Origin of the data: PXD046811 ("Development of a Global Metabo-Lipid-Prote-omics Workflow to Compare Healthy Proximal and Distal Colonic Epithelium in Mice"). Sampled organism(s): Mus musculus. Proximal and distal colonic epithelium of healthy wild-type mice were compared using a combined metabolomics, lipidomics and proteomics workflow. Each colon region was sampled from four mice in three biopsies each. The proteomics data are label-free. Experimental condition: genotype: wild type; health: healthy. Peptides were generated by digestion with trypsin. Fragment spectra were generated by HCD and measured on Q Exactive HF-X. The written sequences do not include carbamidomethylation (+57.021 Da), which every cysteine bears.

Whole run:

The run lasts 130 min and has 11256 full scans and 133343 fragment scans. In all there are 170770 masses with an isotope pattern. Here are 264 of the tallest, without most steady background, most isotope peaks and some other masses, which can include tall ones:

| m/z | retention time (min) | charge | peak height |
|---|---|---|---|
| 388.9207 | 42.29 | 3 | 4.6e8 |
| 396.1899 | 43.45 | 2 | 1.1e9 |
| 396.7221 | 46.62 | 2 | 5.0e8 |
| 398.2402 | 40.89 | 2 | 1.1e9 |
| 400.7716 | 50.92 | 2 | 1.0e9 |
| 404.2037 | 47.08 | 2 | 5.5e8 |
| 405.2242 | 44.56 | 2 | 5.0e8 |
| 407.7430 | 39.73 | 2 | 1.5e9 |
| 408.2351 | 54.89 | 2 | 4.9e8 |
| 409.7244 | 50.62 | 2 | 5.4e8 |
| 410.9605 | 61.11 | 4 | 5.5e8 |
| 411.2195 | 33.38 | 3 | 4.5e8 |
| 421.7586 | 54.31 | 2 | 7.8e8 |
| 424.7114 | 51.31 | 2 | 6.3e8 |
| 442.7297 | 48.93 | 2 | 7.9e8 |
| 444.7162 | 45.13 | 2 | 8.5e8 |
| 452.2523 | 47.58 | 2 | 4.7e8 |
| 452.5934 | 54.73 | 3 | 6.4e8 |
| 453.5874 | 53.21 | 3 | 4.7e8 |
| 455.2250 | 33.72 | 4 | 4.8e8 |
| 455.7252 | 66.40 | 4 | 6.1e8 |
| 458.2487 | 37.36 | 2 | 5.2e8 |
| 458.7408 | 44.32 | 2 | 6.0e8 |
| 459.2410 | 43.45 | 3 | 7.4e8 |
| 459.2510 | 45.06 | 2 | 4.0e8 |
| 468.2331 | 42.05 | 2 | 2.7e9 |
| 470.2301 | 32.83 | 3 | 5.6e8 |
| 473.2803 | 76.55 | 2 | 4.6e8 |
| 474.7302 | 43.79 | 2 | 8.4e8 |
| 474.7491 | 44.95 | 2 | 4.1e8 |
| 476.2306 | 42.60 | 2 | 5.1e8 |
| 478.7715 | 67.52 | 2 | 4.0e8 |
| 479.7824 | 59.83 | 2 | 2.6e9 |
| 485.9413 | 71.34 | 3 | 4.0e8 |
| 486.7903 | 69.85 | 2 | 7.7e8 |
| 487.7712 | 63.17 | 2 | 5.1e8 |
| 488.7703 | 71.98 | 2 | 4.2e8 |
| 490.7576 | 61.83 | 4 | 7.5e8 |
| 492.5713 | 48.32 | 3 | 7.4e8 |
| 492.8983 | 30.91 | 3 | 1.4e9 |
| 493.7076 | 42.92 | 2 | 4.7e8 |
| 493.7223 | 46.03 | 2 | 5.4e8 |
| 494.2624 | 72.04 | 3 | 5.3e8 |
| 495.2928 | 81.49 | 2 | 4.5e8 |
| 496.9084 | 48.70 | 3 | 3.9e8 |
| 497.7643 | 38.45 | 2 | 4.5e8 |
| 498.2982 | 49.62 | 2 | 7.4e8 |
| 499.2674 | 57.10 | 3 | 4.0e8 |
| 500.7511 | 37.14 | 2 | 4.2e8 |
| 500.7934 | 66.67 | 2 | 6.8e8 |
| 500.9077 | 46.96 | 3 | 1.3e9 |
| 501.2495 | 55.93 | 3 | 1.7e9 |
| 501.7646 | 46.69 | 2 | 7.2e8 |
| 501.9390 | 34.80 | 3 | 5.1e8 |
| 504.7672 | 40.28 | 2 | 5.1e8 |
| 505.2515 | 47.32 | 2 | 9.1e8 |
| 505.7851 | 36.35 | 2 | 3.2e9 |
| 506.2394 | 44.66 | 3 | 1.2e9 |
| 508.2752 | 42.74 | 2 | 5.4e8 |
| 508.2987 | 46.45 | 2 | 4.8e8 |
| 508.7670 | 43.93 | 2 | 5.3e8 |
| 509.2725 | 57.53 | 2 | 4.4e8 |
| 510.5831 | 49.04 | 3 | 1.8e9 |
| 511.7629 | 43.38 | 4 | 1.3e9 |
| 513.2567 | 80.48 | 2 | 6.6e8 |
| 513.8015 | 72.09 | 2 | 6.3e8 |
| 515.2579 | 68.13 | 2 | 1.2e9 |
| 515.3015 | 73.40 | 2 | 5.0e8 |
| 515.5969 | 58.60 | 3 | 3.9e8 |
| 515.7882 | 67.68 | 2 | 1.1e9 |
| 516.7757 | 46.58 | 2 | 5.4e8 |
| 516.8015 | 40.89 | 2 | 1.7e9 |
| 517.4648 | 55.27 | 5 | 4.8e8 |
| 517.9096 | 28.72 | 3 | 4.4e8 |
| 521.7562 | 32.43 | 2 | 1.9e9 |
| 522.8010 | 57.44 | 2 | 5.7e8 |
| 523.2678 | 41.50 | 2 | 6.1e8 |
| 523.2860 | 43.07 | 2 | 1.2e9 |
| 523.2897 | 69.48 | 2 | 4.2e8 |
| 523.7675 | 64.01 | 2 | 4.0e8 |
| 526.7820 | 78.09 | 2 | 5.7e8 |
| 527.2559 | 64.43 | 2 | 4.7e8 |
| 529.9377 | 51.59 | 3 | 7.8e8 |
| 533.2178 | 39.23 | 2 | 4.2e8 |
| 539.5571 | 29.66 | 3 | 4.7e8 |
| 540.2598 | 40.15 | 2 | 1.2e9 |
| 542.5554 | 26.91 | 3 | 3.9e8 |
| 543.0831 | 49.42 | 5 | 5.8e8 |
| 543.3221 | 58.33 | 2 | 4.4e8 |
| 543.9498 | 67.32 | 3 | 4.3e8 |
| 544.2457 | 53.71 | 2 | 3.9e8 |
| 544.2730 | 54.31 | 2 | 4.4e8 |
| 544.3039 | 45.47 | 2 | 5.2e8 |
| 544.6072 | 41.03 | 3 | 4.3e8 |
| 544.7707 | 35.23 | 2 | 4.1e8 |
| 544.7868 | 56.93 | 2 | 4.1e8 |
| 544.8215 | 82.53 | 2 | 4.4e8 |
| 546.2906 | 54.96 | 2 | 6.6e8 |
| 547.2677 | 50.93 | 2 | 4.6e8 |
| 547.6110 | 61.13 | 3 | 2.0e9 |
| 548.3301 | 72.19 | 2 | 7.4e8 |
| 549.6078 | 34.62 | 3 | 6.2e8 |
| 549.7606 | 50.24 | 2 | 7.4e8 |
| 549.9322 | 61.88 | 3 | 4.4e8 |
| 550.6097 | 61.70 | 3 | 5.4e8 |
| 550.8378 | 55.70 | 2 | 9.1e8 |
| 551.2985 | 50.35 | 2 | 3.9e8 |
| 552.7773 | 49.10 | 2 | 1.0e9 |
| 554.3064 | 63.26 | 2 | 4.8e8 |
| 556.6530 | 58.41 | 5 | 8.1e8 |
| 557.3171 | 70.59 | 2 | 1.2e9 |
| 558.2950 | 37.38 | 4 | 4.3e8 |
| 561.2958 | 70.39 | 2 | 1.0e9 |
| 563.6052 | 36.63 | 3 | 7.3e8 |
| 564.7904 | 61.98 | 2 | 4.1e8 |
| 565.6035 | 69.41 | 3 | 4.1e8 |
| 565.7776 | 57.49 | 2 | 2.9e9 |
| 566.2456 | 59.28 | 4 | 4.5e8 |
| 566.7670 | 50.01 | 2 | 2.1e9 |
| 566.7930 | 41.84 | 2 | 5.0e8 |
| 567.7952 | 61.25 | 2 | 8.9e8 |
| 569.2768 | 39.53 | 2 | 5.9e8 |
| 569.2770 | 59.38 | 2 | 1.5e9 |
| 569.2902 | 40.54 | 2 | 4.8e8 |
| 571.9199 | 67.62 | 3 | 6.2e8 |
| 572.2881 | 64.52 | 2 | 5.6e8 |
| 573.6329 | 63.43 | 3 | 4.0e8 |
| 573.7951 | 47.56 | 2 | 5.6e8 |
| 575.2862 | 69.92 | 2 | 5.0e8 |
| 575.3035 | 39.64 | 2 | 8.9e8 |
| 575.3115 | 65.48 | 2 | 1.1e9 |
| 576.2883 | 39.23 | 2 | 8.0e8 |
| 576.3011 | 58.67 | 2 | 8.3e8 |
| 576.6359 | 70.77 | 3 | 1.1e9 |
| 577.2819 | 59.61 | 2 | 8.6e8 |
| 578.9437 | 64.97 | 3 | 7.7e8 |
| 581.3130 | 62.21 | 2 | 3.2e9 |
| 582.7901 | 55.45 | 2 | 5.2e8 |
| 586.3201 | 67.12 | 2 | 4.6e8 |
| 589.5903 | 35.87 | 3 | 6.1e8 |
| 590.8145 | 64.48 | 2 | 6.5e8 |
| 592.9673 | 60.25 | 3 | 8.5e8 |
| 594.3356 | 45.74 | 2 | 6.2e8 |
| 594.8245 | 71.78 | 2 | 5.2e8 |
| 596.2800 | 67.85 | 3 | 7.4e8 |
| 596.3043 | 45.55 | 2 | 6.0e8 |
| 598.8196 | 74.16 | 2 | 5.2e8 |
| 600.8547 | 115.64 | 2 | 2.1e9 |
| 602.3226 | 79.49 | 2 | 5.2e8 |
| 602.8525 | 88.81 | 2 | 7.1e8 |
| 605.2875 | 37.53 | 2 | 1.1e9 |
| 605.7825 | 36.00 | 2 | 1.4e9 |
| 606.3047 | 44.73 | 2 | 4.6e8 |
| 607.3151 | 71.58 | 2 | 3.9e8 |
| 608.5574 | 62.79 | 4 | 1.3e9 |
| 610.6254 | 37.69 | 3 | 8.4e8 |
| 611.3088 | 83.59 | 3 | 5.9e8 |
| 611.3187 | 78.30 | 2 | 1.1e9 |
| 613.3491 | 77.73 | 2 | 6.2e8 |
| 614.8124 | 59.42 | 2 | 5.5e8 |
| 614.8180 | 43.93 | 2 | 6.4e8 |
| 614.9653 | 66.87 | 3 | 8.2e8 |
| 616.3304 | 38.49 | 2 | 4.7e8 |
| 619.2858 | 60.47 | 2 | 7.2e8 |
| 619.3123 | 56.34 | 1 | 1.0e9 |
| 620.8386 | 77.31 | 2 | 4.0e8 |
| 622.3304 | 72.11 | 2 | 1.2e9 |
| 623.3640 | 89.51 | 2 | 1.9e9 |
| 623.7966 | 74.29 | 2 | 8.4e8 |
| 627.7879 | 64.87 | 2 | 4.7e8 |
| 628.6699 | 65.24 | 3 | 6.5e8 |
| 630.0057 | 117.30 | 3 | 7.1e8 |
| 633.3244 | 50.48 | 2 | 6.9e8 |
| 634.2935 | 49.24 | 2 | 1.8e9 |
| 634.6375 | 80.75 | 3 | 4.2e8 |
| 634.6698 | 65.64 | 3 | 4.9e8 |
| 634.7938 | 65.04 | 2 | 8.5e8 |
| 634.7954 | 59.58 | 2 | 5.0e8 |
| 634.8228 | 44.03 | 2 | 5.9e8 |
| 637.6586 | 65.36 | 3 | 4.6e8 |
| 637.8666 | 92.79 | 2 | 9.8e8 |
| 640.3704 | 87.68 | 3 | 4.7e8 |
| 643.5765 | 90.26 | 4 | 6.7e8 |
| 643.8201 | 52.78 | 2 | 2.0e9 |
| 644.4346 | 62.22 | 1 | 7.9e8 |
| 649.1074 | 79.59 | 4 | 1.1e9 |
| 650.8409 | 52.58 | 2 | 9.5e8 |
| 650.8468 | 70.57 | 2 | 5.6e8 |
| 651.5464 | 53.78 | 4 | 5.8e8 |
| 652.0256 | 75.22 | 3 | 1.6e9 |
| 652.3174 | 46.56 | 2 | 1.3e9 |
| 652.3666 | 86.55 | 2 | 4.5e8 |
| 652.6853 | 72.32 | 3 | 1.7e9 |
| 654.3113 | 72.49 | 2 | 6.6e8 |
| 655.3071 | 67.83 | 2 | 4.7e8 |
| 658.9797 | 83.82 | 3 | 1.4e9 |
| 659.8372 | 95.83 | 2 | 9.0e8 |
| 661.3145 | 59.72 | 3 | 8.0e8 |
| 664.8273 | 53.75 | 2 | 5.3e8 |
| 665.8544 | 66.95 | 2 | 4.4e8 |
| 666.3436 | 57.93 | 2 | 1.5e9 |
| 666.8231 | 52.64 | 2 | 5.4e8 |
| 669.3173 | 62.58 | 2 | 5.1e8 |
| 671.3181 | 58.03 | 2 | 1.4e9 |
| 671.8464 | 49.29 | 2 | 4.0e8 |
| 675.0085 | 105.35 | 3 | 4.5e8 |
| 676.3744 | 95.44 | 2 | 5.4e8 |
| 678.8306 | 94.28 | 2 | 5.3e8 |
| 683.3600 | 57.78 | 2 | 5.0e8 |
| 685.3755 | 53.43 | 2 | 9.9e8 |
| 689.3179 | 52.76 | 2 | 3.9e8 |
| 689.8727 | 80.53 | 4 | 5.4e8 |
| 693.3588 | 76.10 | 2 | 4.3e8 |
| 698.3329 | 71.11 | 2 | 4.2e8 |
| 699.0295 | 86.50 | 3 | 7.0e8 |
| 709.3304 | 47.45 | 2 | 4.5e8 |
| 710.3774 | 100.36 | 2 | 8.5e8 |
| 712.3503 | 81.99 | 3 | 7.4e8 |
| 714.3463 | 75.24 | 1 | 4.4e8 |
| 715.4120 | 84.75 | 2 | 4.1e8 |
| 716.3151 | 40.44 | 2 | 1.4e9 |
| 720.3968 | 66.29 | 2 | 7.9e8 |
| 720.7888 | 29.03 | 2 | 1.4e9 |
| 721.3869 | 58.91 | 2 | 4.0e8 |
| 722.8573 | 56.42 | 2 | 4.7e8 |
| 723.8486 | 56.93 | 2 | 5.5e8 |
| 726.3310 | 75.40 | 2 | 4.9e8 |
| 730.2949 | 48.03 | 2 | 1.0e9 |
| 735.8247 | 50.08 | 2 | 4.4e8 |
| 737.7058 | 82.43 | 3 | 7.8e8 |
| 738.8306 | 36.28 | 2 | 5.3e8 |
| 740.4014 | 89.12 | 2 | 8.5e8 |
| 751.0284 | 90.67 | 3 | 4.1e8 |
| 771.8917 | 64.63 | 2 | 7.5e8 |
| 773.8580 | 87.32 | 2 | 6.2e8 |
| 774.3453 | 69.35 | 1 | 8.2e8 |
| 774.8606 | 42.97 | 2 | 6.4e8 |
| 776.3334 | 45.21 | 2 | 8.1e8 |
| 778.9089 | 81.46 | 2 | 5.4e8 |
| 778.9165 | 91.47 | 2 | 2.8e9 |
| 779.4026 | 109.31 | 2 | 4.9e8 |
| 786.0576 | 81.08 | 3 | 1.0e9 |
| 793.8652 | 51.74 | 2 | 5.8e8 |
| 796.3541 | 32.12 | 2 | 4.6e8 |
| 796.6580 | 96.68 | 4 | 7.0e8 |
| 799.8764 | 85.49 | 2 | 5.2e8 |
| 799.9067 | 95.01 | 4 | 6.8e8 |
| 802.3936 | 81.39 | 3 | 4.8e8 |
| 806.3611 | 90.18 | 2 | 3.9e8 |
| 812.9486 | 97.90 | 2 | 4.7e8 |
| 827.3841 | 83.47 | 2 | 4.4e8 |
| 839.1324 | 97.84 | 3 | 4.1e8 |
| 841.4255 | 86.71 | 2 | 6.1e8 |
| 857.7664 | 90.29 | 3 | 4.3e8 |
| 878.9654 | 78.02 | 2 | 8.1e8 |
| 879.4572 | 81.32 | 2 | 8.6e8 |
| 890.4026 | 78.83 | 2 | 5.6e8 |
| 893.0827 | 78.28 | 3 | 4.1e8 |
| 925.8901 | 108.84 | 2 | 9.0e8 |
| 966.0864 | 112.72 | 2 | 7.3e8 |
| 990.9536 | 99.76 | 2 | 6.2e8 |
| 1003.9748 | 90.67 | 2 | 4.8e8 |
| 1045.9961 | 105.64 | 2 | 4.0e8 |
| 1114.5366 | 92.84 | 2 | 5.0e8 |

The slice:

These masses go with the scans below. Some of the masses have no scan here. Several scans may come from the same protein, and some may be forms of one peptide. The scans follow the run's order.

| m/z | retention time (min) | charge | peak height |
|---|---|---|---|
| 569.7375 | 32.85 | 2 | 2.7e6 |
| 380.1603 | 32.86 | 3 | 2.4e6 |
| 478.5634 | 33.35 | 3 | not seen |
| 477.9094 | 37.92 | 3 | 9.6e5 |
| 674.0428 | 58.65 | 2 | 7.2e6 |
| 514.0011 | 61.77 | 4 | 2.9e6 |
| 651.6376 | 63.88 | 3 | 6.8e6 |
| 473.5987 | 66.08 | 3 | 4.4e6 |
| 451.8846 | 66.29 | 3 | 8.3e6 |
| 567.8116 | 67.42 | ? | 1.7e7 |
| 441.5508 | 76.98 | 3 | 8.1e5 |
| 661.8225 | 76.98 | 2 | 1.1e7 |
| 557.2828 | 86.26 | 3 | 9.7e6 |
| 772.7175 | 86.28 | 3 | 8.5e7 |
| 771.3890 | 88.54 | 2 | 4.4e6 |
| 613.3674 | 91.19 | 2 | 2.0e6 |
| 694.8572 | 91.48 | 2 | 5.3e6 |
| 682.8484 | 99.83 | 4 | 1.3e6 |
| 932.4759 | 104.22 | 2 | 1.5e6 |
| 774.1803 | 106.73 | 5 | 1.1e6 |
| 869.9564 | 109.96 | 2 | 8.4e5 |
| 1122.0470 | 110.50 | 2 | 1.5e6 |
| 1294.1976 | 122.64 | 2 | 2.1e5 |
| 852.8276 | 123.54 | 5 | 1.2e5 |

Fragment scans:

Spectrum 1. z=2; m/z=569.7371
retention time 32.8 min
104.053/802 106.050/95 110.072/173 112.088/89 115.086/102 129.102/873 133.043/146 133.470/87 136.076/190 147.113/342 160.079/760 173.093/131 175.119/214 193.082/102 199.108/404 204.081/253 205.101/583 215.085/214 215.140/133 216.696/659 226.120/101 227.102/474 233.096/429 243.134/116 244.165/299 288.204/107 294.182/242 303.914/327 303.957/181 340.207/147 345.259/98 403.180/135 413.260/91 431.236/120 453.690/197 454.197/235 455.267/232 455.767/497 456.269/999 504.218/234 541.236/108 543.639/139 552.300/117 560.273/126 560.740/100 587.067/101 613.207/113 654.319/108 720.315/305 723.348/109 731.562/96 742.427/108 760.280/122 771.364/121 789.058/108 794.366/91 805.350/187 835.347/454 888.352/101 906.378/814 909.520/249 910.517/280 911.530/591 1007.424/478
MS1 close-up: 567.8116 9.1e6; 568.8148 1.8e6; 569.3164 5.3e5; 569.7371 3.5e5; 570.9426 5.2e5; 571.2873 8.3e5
Identified fragments: 147.113 y1 | 294.182 y2 | 431.236 y3 | 720.315 y5 | 835.347 y6 | 906.378 y7 | 453.690 y7++ | 1007.424 y8 | 504.218 y8++ | 233.096 b2 | 129.102 y1-H2O | 215.085 b2-H2O | 205.101 a2 | 560.740 parent-H2O++ | 104.053 imm. M | 110.072 imm. H | 133.043 imm. C(cam)
Candidate: MTADCEHFK, confident
Source protein: Beta-1,3-galactosyl-O-glycosyl-glycoprotein beta-1,6-N-acetylglucosaminyltransferase 3 (Gcnt3, Q5JCT0)

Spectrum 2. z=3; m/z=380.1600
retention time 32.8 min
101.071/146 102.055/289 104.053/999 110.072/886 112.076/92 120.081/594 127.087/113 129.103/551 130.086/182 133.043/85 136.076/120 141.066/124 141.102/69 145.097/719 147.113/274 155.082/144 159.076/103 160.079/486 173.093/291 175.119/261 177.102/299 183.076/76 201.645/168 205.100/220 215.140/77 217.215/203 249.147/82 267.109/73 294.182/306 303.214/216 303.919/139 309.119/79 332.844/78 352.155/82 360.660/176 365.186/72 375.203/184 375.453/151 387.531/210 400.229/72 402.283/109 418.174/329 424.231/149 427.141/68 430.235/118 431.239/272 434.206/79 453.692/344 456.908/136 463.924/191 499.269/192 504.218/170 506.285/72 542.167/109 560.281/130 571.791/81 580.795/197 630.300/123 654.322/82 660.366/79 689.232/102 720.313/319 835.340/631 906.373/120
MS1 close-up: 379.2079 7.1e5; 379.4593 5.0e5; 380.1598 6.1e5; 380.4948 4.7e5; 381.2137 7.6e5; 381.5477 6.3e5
The same neutral mass as scan 1, in a different charge state and at about the same time. The peaks in common include that scan's y1, y2, y3, y5, y6, y7, y7++ and y8++.
Identified fragments: 147.113 y1 | 294.182 y2 | 431.239 y3 | 560.281 y4 | 720.313 y5 | 360.660 y5++ | 835.340 y6 | 418.174 y6++ | 906.373 y7 | 453.692 y7++ | 504.218 y8++ | 129.103 y1-H2O | 130.086 y1-NH3 | 205.100 a2 | 145.097 int(TA-CO) | 155.082 int(TA-H2O) | 173.093 int(TA) | 267.109 int(EH) | 427.141 int(CEH) | 542.167 int(DCEH) | 102.055 imm. E | 104.053 imm. M | 110.072 imm. H | 120.081 imm. F | 133.043 imm. C(cam)
Candidate: MTADCEHFK, confident
Source protein: Beta-1,3-galactosyl-O-glycosyl-glycoprotein beta-1,6-N-acetylglucosaminyltransferase 3 (Gcnt3, Q5JCT0)

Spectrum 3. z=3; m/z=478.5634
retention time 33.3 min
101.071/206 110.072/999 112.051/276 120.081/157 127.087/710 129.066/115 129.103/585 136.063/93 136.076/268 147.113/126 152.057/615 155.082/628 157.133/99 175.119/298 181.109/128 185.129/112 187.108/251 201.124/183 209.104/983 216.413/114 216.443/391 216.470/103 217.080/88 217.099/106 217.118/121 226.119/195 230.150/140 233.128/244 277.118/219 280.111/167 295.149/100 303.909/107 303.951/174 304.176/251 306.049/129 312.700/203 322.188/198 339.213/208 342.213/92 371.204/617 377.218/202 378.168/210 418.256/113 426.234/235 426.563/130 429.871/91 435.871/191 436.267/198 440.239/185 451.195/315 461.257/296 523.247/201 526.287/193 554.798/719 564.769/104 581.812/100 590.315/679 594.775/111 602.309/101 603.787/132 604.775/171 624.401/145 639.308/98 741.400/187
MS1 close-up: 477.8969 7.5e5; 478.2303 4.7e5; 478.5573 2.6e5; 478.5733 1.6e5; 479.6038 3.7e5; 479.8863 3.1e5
Identified fragments: -
Candidate: none found

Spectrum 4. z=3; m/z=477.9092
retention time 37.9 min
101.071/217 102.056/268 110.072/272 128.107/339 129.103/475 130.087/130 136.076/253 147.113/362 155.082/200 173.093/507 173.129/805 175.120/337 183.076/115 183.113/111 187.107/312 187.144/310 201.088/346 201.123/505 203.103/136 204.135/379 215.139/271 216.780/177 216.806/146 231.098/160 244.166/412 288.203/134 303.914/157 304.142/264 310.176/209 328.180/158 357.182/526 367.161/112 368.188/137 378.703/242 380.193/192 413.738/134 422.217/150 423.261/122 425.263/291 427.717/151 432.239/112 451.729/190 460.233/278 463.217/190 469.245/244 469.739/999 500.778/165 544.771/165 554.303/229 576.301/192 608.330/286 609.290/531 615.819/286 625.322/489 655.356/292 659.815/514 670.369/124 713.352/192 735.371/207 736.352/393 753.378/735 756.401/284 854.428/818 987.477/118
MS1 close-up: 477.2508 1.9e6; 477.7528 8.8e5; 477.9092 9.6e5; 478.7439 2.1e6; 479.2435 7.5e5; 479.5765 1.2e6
Identified fragments: 147.113 y1 | 244.166 y2 | 187.107 y3++ | 500.778 y9++ | 615.819 y11++ | 201.088 b2 | 129.103 y1-H2O | 130.087 y1-NH3 | 183.076 b2-H2O | 173.093 a2 | 102.056 imm. E
Candidate: AETEAAESRLEPK at M+1, leaning
Source protein: Calmin (Clmn, Q8C5W0), if the peptide is right

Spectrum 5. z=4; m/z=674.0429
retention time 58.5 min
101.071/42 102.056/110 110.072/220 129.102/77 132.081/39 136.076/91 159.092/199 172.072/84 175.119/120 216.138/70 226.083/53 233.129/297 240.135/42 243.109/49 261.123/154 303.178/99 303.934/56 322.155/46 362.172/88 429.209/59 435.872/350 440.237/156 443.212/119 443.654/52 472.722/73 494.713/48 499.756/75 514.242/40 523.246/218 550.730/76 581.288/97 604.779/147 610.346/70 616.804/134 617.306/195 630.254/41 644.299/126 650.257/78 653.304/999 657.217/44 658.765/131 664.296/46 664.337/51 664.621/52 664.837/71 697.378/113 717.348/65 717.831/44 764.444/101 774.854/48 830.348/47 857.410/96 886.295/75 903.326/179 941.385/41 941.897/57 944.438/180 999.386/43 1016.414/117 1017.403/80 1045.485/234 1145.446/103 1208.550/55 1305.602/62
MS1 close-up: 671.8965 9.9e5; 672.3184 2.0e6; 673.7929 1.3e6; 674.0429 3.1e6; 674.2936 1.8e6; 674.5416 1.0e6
Identified fragments: 175.119 y1 | 303.178 y2 | 440.237 y3 | 610.346 y5 | 697.378 y6 | 233.129 y6+++ | 857.410 y7 | 429.209 y7++ | 944.438 y8 | 472.722 y8++ | 1045.485 y9 | 523.246 y9++ | 1208.550 y10 | 604.779 y10++ | 1305.602 y11 | 653.304 y11++ | 435.872 y11+++ | 903.326 b7 | 1016.414 b8 | 1145.446 b9 | 630.254 b10++ | 658.765 b11++ | 514.242 y9-H2O++ | 644.299 y11-H2O++ | 322.155 a2 | 172.072 int(NG) | 243.109 int(NGA) | 261.123 int(PY) | 362.172 int(PYT) | 101.071 imm. Q | 102.056 imm. E | 110.072 imm. H | 136.076 imm. Y | 159.092 imm. W
Candidate: WYDHEGDIENGAPYTSCSGIHQR at M+1, fairly confident
Source protein: Beta-1,3-galactosyl-O-glycosyl-glycoprotein beta-1,6-N-acetylglucosaminyltransferase 3 (Gcnt3, Q5JCT0)

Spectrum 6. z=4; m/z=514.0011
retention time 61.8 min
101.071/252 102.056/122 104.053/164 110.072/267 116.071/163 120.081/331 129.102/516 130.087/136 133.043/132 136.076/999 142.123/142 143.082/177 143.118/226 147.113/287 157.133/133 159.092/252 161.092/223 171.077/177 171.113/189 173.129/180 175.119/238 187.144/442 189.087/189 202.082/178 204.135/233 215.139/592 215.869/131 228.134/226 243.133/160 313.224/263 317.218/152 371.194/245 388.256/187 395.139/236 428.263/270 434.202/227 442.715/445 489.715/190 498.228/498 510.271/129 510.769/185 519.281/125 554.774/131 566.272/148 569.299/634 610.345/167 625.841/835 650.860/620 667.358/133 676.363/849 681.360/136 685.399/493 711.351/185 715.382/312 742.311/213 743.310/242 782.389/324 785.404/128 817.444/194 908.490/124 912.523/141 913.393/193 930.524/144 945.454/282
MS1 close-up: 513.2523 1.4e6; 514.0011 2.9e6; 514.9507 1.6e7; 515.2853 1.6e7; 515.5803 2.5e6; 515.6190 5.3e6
Identified fragments: 147.113 y1 | 204.135 y2 | 317.218 y3 | 388.256 y4 | 711.351 y6 | 782.389 y7 | 945.454 y8 | 434.202 b8++ | 498.228 b9++ | 554.774 b10++ | 129.102 y1-H2O | 130.087 y1-NH3 | 489.715 b9-NH3++ | 395.139 int(YAC) | 101.071 imm. Q | 110.072 imm. H | 133.043 imm. C(cam) | 136.076 imm. Y
Candidate: KDHADVSNQLYACYAIGK, confident
Source protein: V-type proton ATPase subunit B, brain isoform (Atp6v1b2, P62814)

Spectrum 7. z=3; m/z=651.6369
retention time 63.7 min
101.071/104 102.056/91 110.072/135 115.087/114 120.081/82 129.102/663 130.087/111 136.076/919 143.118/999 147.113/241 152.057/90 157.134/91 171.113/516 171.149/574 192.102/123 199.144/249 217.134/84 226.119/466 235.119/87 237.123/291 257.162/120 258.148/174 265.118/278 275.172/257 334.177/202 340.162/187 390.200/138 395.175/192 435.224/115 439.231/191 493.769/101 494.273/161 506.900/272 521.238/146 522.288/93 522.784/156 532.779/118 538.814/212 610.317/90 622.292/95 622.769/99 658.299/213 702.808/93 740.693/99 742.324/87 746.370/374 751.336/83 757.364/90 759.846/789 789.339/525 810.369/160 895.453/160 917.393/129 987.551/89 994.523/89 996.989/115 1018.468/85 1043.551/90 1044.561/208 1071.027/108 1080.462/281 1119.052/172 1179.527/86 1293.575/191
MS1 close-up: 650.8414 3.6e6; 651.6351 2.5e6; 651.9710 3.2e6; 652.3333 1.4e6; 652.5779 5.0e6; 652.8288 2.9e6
Identified fragments: 147.113 y1 | 275.172 y2 | 390.200 y3 | 521.238 y4 | 658.299 y5 | 757.364 y6 | 917.393 y7 | 1080.462 y8 | 1179.527 y9 | 1293.575 y10 | 759.846 y12++ | 810.369 y13++ | 171.113 b2 | 334.177 b3 | 435.224 b4 | 129.102 y1-H2O | 130.087 y1-NH3 | 257.162 y2-H2O | 258.148 y2-NH3 | 702.808 y11-NH3++ | 751.336 y12-NH3++ | 143.118 a2 | 226.119 int(PQ) | 237.123 int(YT-CO) | 265.118 int(YT) | 340.162 int(PQN) | 439.231 int(PQNV) | 101.071 imm. Q | 110.072 imm. H | 136.076 imm. Y
Candidate: AVYTPQNVYCVHMDQK, confident
Source protein: Beta-1,3-galactosyl-O-glycosyl-glycoprotein beta-1,6-N-acetylglucosaminyltransferase 3 (Gcnt3, Q5JCT0)

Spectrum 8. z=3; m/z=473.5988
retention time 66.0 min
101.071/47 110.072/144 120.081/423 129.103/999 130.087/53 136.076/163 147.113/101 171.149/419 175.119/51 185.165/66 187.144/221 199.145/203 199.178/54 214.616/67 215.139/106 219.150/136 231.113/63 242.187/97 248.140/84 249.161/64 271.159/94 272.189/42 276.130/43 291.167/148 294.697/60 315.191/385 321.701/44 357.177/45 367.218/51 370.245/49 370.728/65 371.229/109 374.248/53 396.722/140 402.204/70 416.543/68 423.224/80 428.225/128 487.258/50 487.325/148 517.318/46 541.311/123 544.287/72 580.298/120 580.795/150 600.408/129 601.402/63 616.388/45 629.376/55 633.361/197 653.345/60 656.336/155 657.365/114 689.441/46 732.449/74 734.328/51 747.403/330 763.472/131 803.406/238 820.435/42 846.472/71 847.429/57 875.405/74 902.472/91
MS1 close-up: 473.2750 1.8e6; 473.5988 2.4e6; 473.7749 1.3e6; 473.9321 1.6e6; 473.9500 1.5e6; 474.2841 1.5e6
Identified fragments: 147.113 y1 | 291.167 y3 | 428.225 y4 | 214.616 y4++ | 541.311 y5 | 271.159 y5++ | 656.336 y6 | 803.406 y7 | 402.204 y7++ | 902.472 y8 | 653.345 y11++ | 242.187 b2 | 370.245 b3 | 517.318 b4 | 616.388 b5 | 129.103 y1-H2O | 130.087 y1-NH3 | 580.298 y10-H2O++ | 580.795 y10-NH3++ | 101.071 imm. Q | 110.072 imm. H | 120.081 imm. F
Candidate: LKQFVFDLHSGK, confident
Source protein: Endoplasmic reticulum resident protein 44 (Erp44, Q9D1Q6)
Another precursor seems to contribute: RKSDGIYIINLK [z=3] - 487.325 y4 | 544.287 b5 | 600.408 y5 | 657.365 b6 | 763.472 y6 | 820.435 b7

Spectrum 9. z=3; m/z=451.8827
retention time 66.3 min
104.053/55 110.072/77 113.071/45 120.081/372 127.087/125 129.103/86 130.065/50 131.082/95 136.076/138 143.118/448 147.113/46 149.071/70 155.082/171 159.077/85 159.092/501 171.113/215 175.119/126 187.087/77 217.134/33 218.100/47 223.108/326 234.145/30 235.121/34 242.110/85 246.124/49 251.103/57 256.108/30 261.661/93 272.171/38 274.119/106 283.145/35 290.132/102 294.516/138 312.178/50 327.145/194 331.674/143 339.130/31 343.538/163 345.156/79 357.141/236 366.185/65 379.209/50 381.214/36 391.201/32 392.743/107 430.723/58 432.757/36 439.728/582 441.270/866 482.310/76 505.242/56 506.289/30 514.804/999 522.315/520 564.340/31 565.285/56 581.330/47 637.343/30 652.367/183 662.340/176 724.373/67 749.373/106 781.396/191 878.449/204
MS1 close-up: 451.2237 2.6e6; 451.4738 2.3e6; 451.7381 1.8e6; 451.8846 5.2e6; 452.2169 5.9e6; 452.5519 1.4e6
Identified fragments: 175.119 y1 | 312.178 y2 | 522.315 y4 | 261.661 y4++ | 637.343 y5 | 724.373 y6 | 781.396 y7 | 391.201 y7++ | 878.449 y8 | 439.728 y8++ | 159.077 b2 | 345.156 b3 | 430.723 y8-H2O++ | 327.145 b3-H2O | 131.082 a2 | 357.141 int(PGSD) | 104.053 imm. M | 110.072 imm. H | 159.092 imm. W
Candidate: ASWMPGSDPLHR, confident
Source protein: Beta-1,3-galactosyl-O-glycosyl-glycoprotein beta-1,6-N-acetylglucosaminyltransferase 3 (Gcnt3, Q5JCT0)
Another precursor seems to contribute: GPSPWGFR [z=2] - 155.082 b2 | 379.209 y3 | 565.285 y4 | 662.340 y5 | 749.373 y6

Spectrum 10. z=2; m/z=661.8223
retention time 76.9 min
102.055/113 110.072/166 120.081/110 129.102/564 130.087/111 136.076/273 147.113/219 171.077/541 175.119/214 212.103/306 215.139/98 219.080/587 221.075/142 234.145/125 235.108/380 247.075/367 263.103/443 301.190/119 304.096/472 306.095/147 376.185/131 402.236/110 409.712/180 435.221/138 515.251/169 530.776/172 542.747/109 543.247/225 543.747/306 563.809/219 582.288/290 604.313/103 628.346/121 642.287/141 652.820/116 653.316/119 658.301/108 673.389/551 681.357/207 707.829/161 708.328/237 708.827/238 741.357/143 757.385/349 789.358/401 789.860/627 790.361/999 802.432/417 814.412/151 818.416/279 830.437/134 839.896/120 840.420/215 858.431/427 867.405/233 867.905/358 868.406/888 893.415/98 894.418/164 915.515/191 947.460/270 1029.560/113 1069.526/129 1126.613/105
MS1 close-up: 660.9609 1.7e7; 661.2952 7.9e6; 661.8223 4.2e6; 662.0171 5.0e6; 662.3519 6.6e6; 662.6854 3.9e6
Identified fragments: 147.113 y1 | 234.145 y2 | 435.221 y4 | 582.288 y5 | 681.357 y6 | 818.416 y7 | 409.712 y7++ | 947.460 y8 | 530.776 y9++ | 604.313 y10++ | 263.103 b2 | 376.185 b3 | 642.287 b5 | 741.357 b6 | 129.102 y1-H2O | 130.087 y1-NH3 | 235.108 a2 | 652.820 parent-H2O++ | 653.316 parent-NH3++ | 102.055 imm. E | 110.072 imm. H | 120.081 imm. F
Candidate: DFIEHVFSNSK, confident
Source protein: Beta-1,3-galactosyl-O-glycosyl-glycoprotein beta-1,6-N-acetylglucosaminyltransferase 3 (Gcnt3, Q5JCT0)
Another precursor seems to contribute: GSRVDIETPNLEGTLTGPK [z=3] - 301.190 y3 | 402.236 y4 | 628.346 b6 | 673.389 y7 | 757.385 b7 | 802.432 y8 | 858.431 b8 | 915.515 y9 | 1029.560 y10 | 1069.526 b10 | 1126.613 y11

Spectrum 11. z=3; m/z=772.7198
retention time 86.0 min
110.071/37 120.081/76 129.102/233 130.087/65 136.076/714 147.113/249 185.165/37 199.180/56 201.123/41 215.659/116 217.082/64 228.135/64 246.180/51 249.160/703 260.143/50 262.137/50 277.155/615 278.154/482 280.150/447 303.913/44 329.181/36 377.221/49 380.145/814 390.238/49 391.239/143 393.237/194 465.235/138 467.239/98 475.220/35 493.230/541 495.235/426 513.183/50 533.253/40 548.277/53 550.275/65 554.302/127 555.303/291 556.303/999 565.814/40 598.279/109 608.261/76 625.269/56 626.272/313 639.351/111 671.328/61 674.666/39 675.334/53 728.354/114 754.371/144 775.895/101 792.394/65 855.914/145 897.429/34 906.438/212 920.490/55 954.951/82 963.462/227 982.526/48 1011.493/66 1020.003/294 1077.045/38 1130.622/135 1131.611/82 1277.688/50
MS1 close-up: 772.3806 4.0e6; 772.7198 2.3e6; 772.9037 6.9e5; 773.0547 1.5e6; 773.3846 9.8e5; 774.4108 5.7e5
Identified fragments: 147.113 y1 | 246.180 y2 | 377.221 y3 | 792.394 y7 | 920.490 y8 | 1130.622 y10 | 565.814 y10++ | 1277.688 y11 | 639.351 y11++ | 775.895 y14++ | 855.914 y15++ | 906.438 y16++ | 963.462 y17++ | 1020.003 y18++ | 277.155 b2 | 390.238 b3 | 129.102 y1-H2O | 130.087 y1-NH3 | 280.150 y5-H2O++ | 897.429 y16-H2O++ | 954.951 y17-NH3++ | 1011.493 y18-NH3++ | 249.160 a2 | 217.082 int(TD) | 228.135 int(LN) | 329.181 int(LNT) | 120.081 imm. F | 136.076 imm. Y
Candidate: YLLNTCGTDFPIKTNAEMVK at M+1, confident
Source protein: Beta-1,3-galactosyl-O-glycosyl-glycoprotein beta-1,6-N-acetylglucosaminyltransferase 3 (Gcnt3, Q5JCT0)

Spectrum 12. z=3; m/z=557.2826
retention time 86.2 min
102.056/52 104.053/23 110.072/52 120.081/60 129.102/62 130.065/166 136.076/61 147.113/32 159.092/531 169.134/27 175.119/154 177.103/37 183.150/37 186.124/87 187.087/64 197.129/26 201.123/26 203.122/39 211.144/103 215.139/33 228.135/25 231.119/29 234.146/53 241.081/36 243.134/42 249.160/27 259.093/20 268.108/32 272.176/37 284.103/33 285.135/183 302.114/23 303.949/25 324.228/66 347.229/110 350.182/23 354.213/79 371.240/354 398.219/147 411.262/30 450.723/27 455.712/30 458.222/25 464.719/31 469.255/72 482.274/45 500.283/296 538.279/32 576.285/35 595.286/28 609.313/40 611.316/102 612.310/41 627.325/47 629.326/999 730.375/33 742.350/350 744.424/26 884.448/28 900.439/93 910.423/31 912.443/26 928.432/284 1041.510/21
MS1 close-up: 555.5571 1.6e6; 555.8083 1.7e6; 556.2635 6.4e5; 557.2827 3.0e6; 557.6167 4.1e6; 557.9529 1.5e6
Identified fragments: 175.119 y1 | 371.240 y3 | 186.124 y3++ | 500.283 y4 | 629.326 y5 | 285.135 b2 | 398.219 b3 | 469.255 b4 | 627.325 b6 | 742.350 b7 | 928.432 b8 | 464.719 b8++ | 1041.510 b9 | 354.213 y3-NH3 | 482.274 y4-H2O | 611.316 y5-H2O | 538.279 b5-H2O | 609.313 b6-H2O | 910.423 b8-H2O | 455.712 b8-H2O++ | 900.439 a8 | 169.134 int(PV-CO) | 197.129 int(PV) | 215.139 int(IE-CO) | 241.081 int(EE-H2O) | 243.134 int(IE) | 259.093 int(EE) | 302.114 int(DW) | 102.056 imm. E | 110.072 imm. H | 120.081 imm. F | 159.092 imm. W
Candidate: FHLASADWIEEPVR, confident
Source protein: Large ribosomal subunit protein mL62 (Mrpl58, Q8R035)

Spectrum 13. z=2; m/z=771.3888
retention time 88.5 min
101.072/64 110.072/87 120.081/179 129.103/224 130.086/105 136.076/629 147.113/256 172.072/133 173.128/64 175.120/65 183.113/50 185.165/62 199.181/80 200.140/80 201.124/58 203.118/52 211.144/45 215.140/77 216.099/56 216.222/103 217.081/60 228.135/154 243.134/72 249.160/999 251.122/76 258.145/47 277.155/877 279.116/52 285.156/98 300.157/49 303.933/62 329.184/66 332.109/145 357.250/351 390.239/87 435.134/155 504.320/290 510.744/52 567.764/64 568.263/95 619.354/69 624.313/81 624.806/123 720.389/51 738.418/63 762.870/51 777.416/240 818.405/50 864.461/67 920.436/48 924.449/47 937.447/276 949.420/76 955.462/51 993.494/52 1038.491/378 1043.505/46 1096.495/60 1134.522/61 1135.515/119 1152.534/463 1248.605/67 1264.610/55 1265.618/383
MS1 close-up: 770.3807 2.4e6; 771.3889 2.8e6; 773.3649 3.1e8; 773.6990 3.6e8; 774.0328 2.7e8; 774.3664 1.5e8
Identified fragments: 147.113 y1 | 357.250 y3 | 504.320 y4 | 720.389 y6 | 777.416 y7 | 937.447 y8 | 1038.491 y9 | 1152.534 y10 | 1265.618 y11 | 277.155 b2 | 390.239 b3 | 129.103 y1-H2O | 130.086 y1-NH3 | 510.744 y9-H2O++ | 1134.522 y10-H2O | 1135.515 y10-NH3 | 567.764 y10-H2O++ | 568.263 y10-NH3++ | 1248.605 y11-NH3 | 624.313 y11-H2O++ | 624.806 y11-NH3++ | 249.160 a2 | 762.870 parent-NH3++ | 200.140 int(LN-CO) | 211.144 int(PI) | 216.099 int(NT) | 217.081 int(TD) | 228.135 int(LN) | 329.184 int(LNT) | 120.081 imm. F | 136.076 imm. Y
Candidate: YLLNTCGTDFPIK, confident
Source protein: Beta-1,3-galactosyl-O-glycosyl-glycoprotein beta-1,6-N-acetylglucosaminyltransferase 3 (Gcnt3, Q5JCT0)

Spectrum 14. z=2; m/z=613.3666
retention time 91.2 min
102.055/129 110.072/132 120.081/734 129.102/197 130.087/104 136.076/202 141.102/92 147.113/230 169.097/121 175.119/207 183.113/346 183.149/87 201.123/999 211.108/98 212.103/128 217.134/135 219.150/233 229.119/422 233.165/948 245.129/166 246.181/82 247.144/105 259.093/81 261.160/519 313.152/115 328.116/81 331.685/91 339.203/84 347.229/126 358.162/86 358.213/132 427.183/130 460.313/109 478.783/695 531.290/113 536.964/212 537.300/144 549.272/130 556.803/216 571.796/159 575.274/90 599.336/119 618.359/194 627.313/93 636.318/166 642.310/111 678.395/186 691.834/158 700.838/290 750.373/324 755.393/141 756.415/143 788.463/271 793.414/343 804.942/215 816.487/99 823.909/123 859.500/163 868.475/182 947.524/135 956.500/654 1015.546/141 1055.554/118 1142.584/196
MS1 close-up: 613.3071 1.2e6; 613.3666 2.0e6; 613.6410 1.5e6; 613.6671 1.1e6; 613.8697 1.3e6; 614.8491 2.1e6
Identified fragments: 175.119 y1 | 618.359 y6 | 788.463 y8 | 859.500 y9 | 478.783 y10++ | 129.102 a2
Candidate: VGLPAGLTALASR, fairly confident
Source protein: Ankyrin repeat and SAM domain-containing protein 1A (Anks1a, P59672)
Another precursor seems to contribute: EVPNTVHLMQLDITVK [z=3] - 147.113 y1 | 229.119 b2 | 246.181 y2 | 347.229 y3 | 460.313 y4 | 816.487 y7 | 947.524 y8

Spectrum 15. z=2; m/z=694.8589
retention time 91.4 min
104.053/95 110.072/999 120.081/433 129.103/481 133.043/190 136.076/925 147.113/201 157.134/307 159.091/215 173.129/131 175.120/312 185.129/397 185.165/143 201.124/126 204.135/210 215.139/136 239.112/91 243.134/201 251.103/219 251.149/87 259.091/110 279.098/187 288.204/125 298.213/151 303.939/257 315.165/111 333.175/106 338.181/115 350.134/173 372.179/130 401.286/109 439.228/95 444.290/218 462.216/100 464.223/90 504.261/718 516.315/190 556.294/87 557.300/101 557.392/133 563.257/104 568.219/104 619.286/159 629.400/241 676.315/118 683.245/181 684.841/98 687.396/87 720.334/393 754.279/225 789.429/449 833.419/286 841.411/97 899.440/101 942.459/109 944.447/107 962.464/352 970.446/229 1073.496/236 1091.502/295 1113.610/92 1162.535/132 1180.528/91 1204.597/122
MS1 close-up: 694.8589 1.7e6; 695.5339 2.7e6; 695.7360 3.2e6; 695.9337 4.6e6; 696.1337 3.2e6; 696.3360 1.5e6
Identified fragments: 175.120 y1 | 504.261 y4 | 619.286 y5 | 720.334 y6 | 833.419 y7 | 962.464 y8 | 1091.502 y9 | 1204.597 y10 | 185.129 b2 | 298.213 b3 | 556.294 b5 | 944.447 y8-H2O | 1073.496 y9-H2O | 157.134 a2 | 372.179 int(LEE) | 104.053 imm. M
Candidate: ALLEELTDPTMR, confident
Source protein: Ankyrin repeat and SAM domain-containing protein 1A (Anks1a, P59672)

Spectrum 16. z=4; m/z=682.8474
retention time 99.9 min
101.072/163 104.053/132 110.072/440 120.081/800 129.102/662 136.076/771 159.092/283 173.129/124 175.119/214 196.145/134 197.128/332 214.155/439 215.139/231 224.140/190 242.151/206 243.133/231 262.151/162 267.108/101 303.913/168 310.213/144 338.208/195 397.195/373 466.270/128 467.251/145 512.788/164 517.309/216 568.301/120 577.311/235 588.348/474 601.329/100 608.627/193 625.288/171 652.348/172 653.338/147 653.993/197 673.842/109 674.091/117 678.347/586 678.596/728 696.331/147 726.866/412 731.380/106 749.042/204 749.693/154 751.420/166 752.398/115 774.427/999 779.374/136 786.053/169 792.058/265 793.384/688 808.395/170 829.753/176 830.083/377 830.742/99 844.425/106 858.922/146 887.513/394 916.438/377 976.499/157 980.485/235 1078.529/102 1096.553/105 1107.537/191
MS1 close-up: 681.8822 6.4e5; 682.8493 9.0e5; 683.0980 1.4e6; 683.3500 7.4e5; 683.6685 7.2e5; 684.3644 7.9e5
Identified fragments: 175.119 y1 | 517.309 y4 | 588.348 y5 | 774.427 y6 | 887.513 y7 | 512.788 y8++ | 577.311 y9++ | 726.866 y12++ | 808.395 y13++ | 858.922 y14++ | 916.438 y15++ | 980.485 y16++ | 653.993 y16+++ | 749.042 y18+++ | 792.058 y19+++ | 829.753 y20+++ | 242.151 b2 | 568.301 y9-H2O++ | 224.140 b2-H2O | 338.208 b3-NH3 | 466.270 b4-H2O | 467.251 b4-NH3 | 652.348 b5-H2O | 653.338 b5-NH3 | 751.420 b6-H2O | 752.398 b6-NH3 | 673.842 b11-NH3++ | 101.072 a1 | 214.155 a2 | 678.347 parent-H2O++++ | 678.596 parent-NH3++++ | 197.128 int(TL-H2O) | 215.139 int(TL) | 243.133 int(IE) | 267.108 int(EH) | 110.072 imm. H | 136.076 imm. Y | 159.092 imm. W | 830.083 y20+++ iso1
Candidate: QLIEWVKDTYSPDEHLWATLQR, confident
Source protein: Beta-1,3-galactosyl-O-glycosyl-glycoprotein beta-1,6-N-acetylglucosaminyltransferase 3 (Gcnt3, Q5JCT0)
Another precursor seems to contribute: LALEKYEEMFPAFTDSR [z=3] - 262.151 y2 | 696.331 y6 | 793.384 y7 | 976.499 b8 | 1107.537 b9

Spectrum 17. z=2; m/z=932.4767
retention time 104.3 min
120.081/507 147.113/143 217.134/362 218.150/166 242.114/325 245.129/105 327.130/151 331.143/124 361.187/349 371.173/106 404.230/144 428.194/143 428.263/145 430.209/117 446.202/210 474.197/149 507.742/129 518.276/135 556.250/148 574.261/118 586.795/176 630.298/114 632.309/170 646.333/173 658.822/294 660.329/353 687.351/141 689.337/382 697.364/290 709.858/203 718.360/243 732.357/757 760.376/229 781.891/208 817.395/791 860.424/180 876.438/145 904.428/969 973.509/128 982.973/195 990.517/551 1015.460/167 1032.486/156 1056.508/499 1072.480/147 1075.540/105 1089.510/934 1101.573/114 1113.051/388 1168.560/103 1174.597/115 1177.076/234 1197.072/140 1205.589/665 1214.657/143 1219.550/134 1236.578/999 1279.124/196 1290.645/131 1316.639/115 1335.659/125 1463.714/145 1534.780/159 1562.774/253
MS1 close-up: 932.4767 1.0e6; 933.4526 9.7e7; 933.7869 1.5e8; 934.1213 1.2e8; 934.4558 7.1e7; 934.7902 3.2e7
Identified fragments: 428.263 y4 | 697.364 y7 | 860.424 y8 | 973.509 y9 | 1101.573 y10 | 1214.657 y11 | 120.081 imm. F
Candidate: MGGFGSIIQLYPGDGPVR, fairly confident
Source protein: tRNA (adenine(58)-N(1))-methyltransferase non-catalytic subunit TRM6 (Trmt6, Q8CE96)
Another precursor seems to contribute: SGPFGQIFRPDNFVFGQSGAGNNWAK [z=3] - 147.113 y1 | 218.150 y2 | 242.114 b3 | 404.230 y3 | 446.202 b5 | 518.276 y4 | 574.261 b6 | 687.351 b7 | 689.337 y6 | 760.376 y7 | 817.395 y8 | 904.428 y9 | 990.517 b9 | 1032.486 y10 | 1089.510 y11 | 1236.578 y12 | 1316.639 b12 | 1463.714 b13 | 1562.774 b14

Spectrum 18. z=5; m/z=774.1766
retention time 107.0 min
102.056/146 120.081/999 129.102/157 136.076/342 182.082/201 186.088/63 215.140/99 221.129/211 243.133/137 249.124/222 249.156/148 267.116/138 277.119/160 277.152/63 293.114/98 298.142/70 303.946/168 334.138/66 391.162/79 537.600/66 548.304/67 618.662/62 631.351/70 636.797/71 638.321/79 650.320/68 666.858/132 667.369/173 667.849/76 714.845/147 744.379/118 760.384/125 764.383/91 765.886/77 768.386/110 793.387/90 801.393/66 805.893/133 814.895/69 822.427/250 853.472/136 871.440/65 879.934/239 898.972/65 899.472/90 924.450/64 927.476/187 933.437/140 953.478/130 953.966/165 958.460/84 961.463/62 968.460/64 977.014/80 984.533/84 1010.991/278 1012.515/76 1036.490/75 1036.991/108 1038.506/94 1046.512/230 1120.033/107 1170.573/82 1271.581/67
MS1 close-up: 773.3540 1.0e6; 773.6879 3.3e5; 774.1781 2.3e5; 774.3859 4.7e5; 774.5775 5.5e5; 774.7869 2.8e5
Identified fragments: 548.304 y5 | 760.384 y7 | 961.463 y9 | 744.379 y13++ | 822.427 y15++ | 879.934 y16++ | 953.478 y17++ | 1010.991 y18++ | 1046.512 y19++ | 1120.033 y20++ | 1170.573 y21++ | 277.119 b2 | 391.162 b3 | 650.320 b13++ | 714.845 b14++ | 764.383 b15++ | 814.895 b16++ | 1036.490 b29+++ | 129.102 y1-H2O | 871.440 y16-NH3++ | 805.893 b16-H2O++ | 249.124 a2 | 186.088 int(NA) | 298.142 int(PEA) | 334.138 int(FAD) | 102.056 imm. E | 120.081 imm. F | 136.076 imm. Y
Candidate: FENAAAGNKPEAVEVTFADFDGVLYHISNPN[Deamidated]GDKTK, fairly confident
Source protein: Actin-related protein 2/3 complex subunit 2 (Arpc2, Q9CVB6)

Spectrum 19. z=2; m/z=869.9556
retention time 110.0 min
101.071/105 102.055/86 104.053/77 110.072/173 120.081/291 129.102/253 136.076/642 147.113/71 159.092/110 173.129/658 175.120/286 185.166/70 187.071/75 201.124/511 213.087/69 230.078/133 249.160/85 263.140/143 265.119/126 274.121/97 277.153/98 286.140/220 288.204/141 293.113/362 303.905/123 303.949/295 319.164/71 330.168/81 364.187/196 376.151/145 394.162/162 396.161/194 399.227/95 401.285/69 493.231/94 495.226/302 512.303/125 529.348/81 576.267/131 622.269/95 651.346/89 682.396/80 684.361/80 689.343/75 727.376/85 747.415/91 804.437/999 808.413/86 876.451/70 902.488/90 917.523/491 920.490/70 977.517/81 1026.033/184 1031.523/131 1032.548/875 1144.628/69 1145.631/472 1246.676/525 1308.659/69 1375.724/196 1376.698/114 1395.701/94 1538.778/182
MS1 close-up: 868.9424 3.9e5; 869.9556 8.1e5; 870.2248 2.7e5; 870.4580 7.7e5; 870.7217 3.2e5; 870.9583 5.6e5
Identified fragments: 175.120 y1 | 288.204 y2 | 401.285 y3 | 529.348 y4 | 747.415 y5 | 804.437 y6 | 917.523 y7 | 1032.548 y8 | 1145.631 y9 | 1246.676 y10 | 1375.724 y11 | 1538.778 y12 | 201.124 b2 | 364.187 b3 | 493.231 b4 | 576.267 b5-H2O | 689.343 b6-H2O | 173.129 a2 | 263.140 int(VY) | 265.119 int(YE-CO) | 286.140 int(DIG) | 293.113 int(YE) | 330.168 int(TLD) | 376.151 int(YET-H2O) | 394.162 int(YET) | 399.227 int(LDIG) | 101.071 imm. Q | 102.055 imm. E | 136.076 imm. Y | 159.092 imm. W
Candidate: TVYETLDIGW[Dioxidation]QLLR, fairly confident
Source protein: V-type proton ATPase subunit B, brain isoform (Atp6v1b2, P62814)

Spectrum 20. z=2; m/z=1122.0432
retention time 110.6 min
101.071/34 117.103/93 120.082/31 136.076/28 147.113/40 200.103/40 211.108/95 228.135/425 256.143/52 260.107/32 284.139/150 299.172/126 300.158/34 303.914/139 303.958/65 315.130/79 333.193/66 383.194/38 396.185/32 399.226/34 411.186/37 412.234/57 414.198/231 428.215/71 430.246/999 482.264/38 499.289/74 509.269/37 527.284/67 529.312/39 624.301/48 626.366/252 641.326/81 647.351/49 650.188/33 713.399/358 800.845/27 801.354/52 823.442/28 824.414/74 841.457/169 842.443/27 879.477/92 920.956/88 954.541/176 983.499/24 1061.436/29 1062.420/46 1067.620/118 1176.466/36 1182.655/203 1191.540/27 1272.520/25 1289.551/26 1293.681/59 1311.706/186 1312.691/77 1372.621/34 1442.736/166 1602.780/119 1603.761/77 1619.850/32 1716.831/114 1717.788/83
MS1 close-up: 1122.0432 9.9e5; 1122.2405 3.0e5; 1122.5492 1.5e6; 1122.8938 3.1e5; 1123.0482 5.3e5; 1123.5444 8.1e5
Identified fragments: 147.113 y1 | 333.193 y2 | 430.246 y3 | 529.312 y4 | 626.366 y5 | 713.399 y6 | 841.457 y7 | 954.541 y8 | 1067.620 y9 | 1182.655 y10 | 1311.706 y11 | 1442.736 y12 | 1602.780 y13 | 228.135 b2 | 299.172 b3 | 414.198 b4 | 527.284 b5 | 641.326 b6 | 801.354 b7 | 1061.436 b9 | 1176.466 b10 | 1289.551 b11 | 412.234 y3-H2O | 823.442 y7-H2O | 1293.681 y11-H2O | 647.351 y11-H2O++ | 211.108 b2-NH3 | 396.185 b4-H2O | 509.269 b5-H2O | 624.301 b6-NH3 | 1272.520 b11-NH3 | 499.289 a5 | 200.103 int(QA) | 256.143 int(PW-CO) | 284.139 int(PW) | 300.158 int(ADL) | 315.130 int(QAD) | 428.215 int(QADL) | 101.071 imm. Q
Candidate: VQADLNCMEDLLQSPVPWK, confident
Source protein: Beta-1,3-galactosyl-O-glycosyl-glycoprotein beta-1,6-N-acetylglucosaminyltransferase 3 (Gcnt3, Q5JCT0)

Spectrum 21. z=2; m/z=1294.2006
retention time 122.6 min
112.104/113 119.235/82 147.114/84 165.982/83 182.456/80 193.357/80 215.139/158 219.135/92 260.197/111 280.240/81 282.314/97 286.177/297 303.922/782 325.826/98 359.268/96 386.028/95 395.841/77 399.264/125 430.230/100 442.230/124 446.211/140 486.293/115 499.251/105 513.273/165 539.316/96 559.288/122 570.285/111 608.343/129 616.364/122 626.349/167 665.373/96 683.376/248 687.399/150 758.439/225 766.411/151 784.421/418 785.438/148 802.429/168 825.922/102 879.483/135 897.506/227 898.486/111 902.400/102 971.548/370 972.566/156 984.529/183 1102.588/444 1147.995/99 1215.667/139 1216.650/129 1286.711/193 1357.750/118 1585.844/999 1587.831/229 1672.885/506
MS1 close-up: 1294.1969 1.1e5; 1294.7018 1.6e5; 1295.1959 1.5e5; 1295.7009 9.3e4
Identified fragments: 147.114 y1 | 260.197 y2 | 359.268 y3 | 616.364 y5 | 687.399 y6 | 758.439 y7 | 971.548 y10 | 1102.588 y11 | 1215.667 y12 | 1286.711 y13 | 1357.750 y14 | 1585.844 y16 | 1672.885 y17 | 215.139 b2 | 286.177 b3 | 399.264 b4 | 486.293 b5 | 802.429 b9 | 626.349 b7-H2O | 683.376 b8-H2O | 784.421 b9-H2O | 897.506 b10-H2O | 984.529 b11-H2O
Candidate: TIALSSAGTLSPMAAIMGGVAAQEVLK, confident
Source protein: Ubiquitin-like modifier-activating enzyme 7 (Uba7, Q9DBK7)

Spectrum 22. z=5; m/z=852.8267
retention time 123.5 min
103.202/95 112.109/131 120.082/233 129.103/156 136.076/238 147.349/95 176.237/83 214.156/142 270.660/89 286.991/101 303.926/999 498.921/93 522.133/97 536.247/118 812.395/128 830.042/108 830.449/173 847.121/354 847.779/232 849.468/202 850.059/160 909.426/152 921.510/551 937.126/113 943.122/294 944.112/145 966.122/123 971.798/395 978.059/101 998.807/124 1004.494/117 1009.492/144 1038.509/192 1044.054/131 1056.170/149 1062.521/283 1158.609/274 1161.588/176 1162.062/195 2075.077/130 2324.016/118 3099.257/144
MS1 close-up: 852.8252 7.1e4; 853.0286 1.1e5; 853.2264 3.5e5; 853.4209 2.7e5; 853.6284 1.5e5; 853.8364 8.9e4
Identified fragments: -
Candidate: unidentified

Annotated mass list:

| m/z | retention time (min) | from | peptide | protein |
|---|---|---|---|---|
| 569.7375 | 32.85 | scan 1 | MTADCEHFK | Gcnt3 |
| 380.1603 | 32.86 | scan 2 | MTADCEHFK | Gcnt3 |
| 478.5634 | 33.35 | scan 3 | no label | - |
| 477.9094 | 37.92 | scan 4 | AETEAAESRLEPK at M+1 (uncertain) | Clmn, if the peptide is right |
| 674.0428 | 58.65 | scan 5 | WYDHEGDIENGAPYTSCSGIHQR at M+1 | Gcnt3 |
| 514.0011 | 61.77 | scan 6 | KDHADVSNQLYACYAIGK | Atp6v1b2 |
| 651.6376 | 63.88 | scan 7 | AVYTPQNVYCVHMDQK | Gcnt3 |
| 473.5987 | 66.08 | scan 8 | LKQFVFDLHSGK | Erp44 |
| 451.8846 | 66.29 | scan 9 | ASWMPGSDPLHR | Gcnt3 |
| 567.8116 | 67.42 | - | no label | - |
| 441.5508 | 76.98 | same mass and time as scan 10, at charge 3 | DFIEHVFSNSK | Gcnt3 |
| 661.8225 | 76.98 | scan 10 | DFIEHVFSNSK | Gcnt3 |
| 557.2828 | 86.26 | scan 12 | FHLASADWIEEPVR | Mrpl58 |
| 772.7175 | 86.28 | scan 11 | YLLNTCGTDFPIKTNAEMVK at M+1 | Gcnt3 |
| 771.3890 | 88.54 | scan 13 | YLLNTCGTDFPIK | Gcnt3 |
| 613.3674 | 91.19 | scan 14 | VGLPAGLTALASR | Anks1a |
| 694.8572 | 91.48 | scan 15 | ALLEELTDPTMR | Anks1a |
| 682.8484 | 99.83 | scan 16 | QLIEWVKDTYSPDEHLWATLQR | Gcnt3 |
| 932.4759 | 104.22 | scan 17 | MGGFGSIIQLYPGDGPVR | Trmt6 |
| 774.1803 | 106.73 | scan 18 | FENAAAGNKPEAVEVTFADFDGVLYHISNPN[Deamidated]GDKTK | Arpc2 |
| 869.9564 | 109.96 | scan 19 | TVYETLDIGW[Dioxidation]QLLR | Atp6v1b2 |
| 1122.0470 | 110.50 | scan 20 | VQADLNCMEDLLQSPVPWK | Gcnt3 |
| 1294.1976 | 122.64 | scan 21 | TIALSSAGTLSPMAAIMGGVAAQEVLK | Uba7 |
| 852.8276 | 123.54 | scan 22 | no label | - |

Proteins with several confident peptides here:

- Scans 1, 2, 5, 7, 9, 10, 11, 13, 16 and 20: 9 peptides of Beta-1,3-galactosyl-O-glycosyl-glycoprotein beta-1,6-N-acetylglucosaminyltransferase 3 (Gcnt3, Q5JCT0). These scans cover residues 106-114, 152-167, 203-241, 303-313, 316-349 and 365-387 of its 437 residues.
- Scans 6 and 19: 2 peptides of V-type proton ATPase subunit B, brain isoform (Atp6v1b2, P62814). These scans cover residues 413-430 and 472-485 of its 511 residues.
- Scans 14 and 15: 2 peptides of Ankyrin repeat and SAM domain-containing protein 1A (Anks1a, P59672). These scans cover residues 184-195 and 582-594 of its 1150 residues.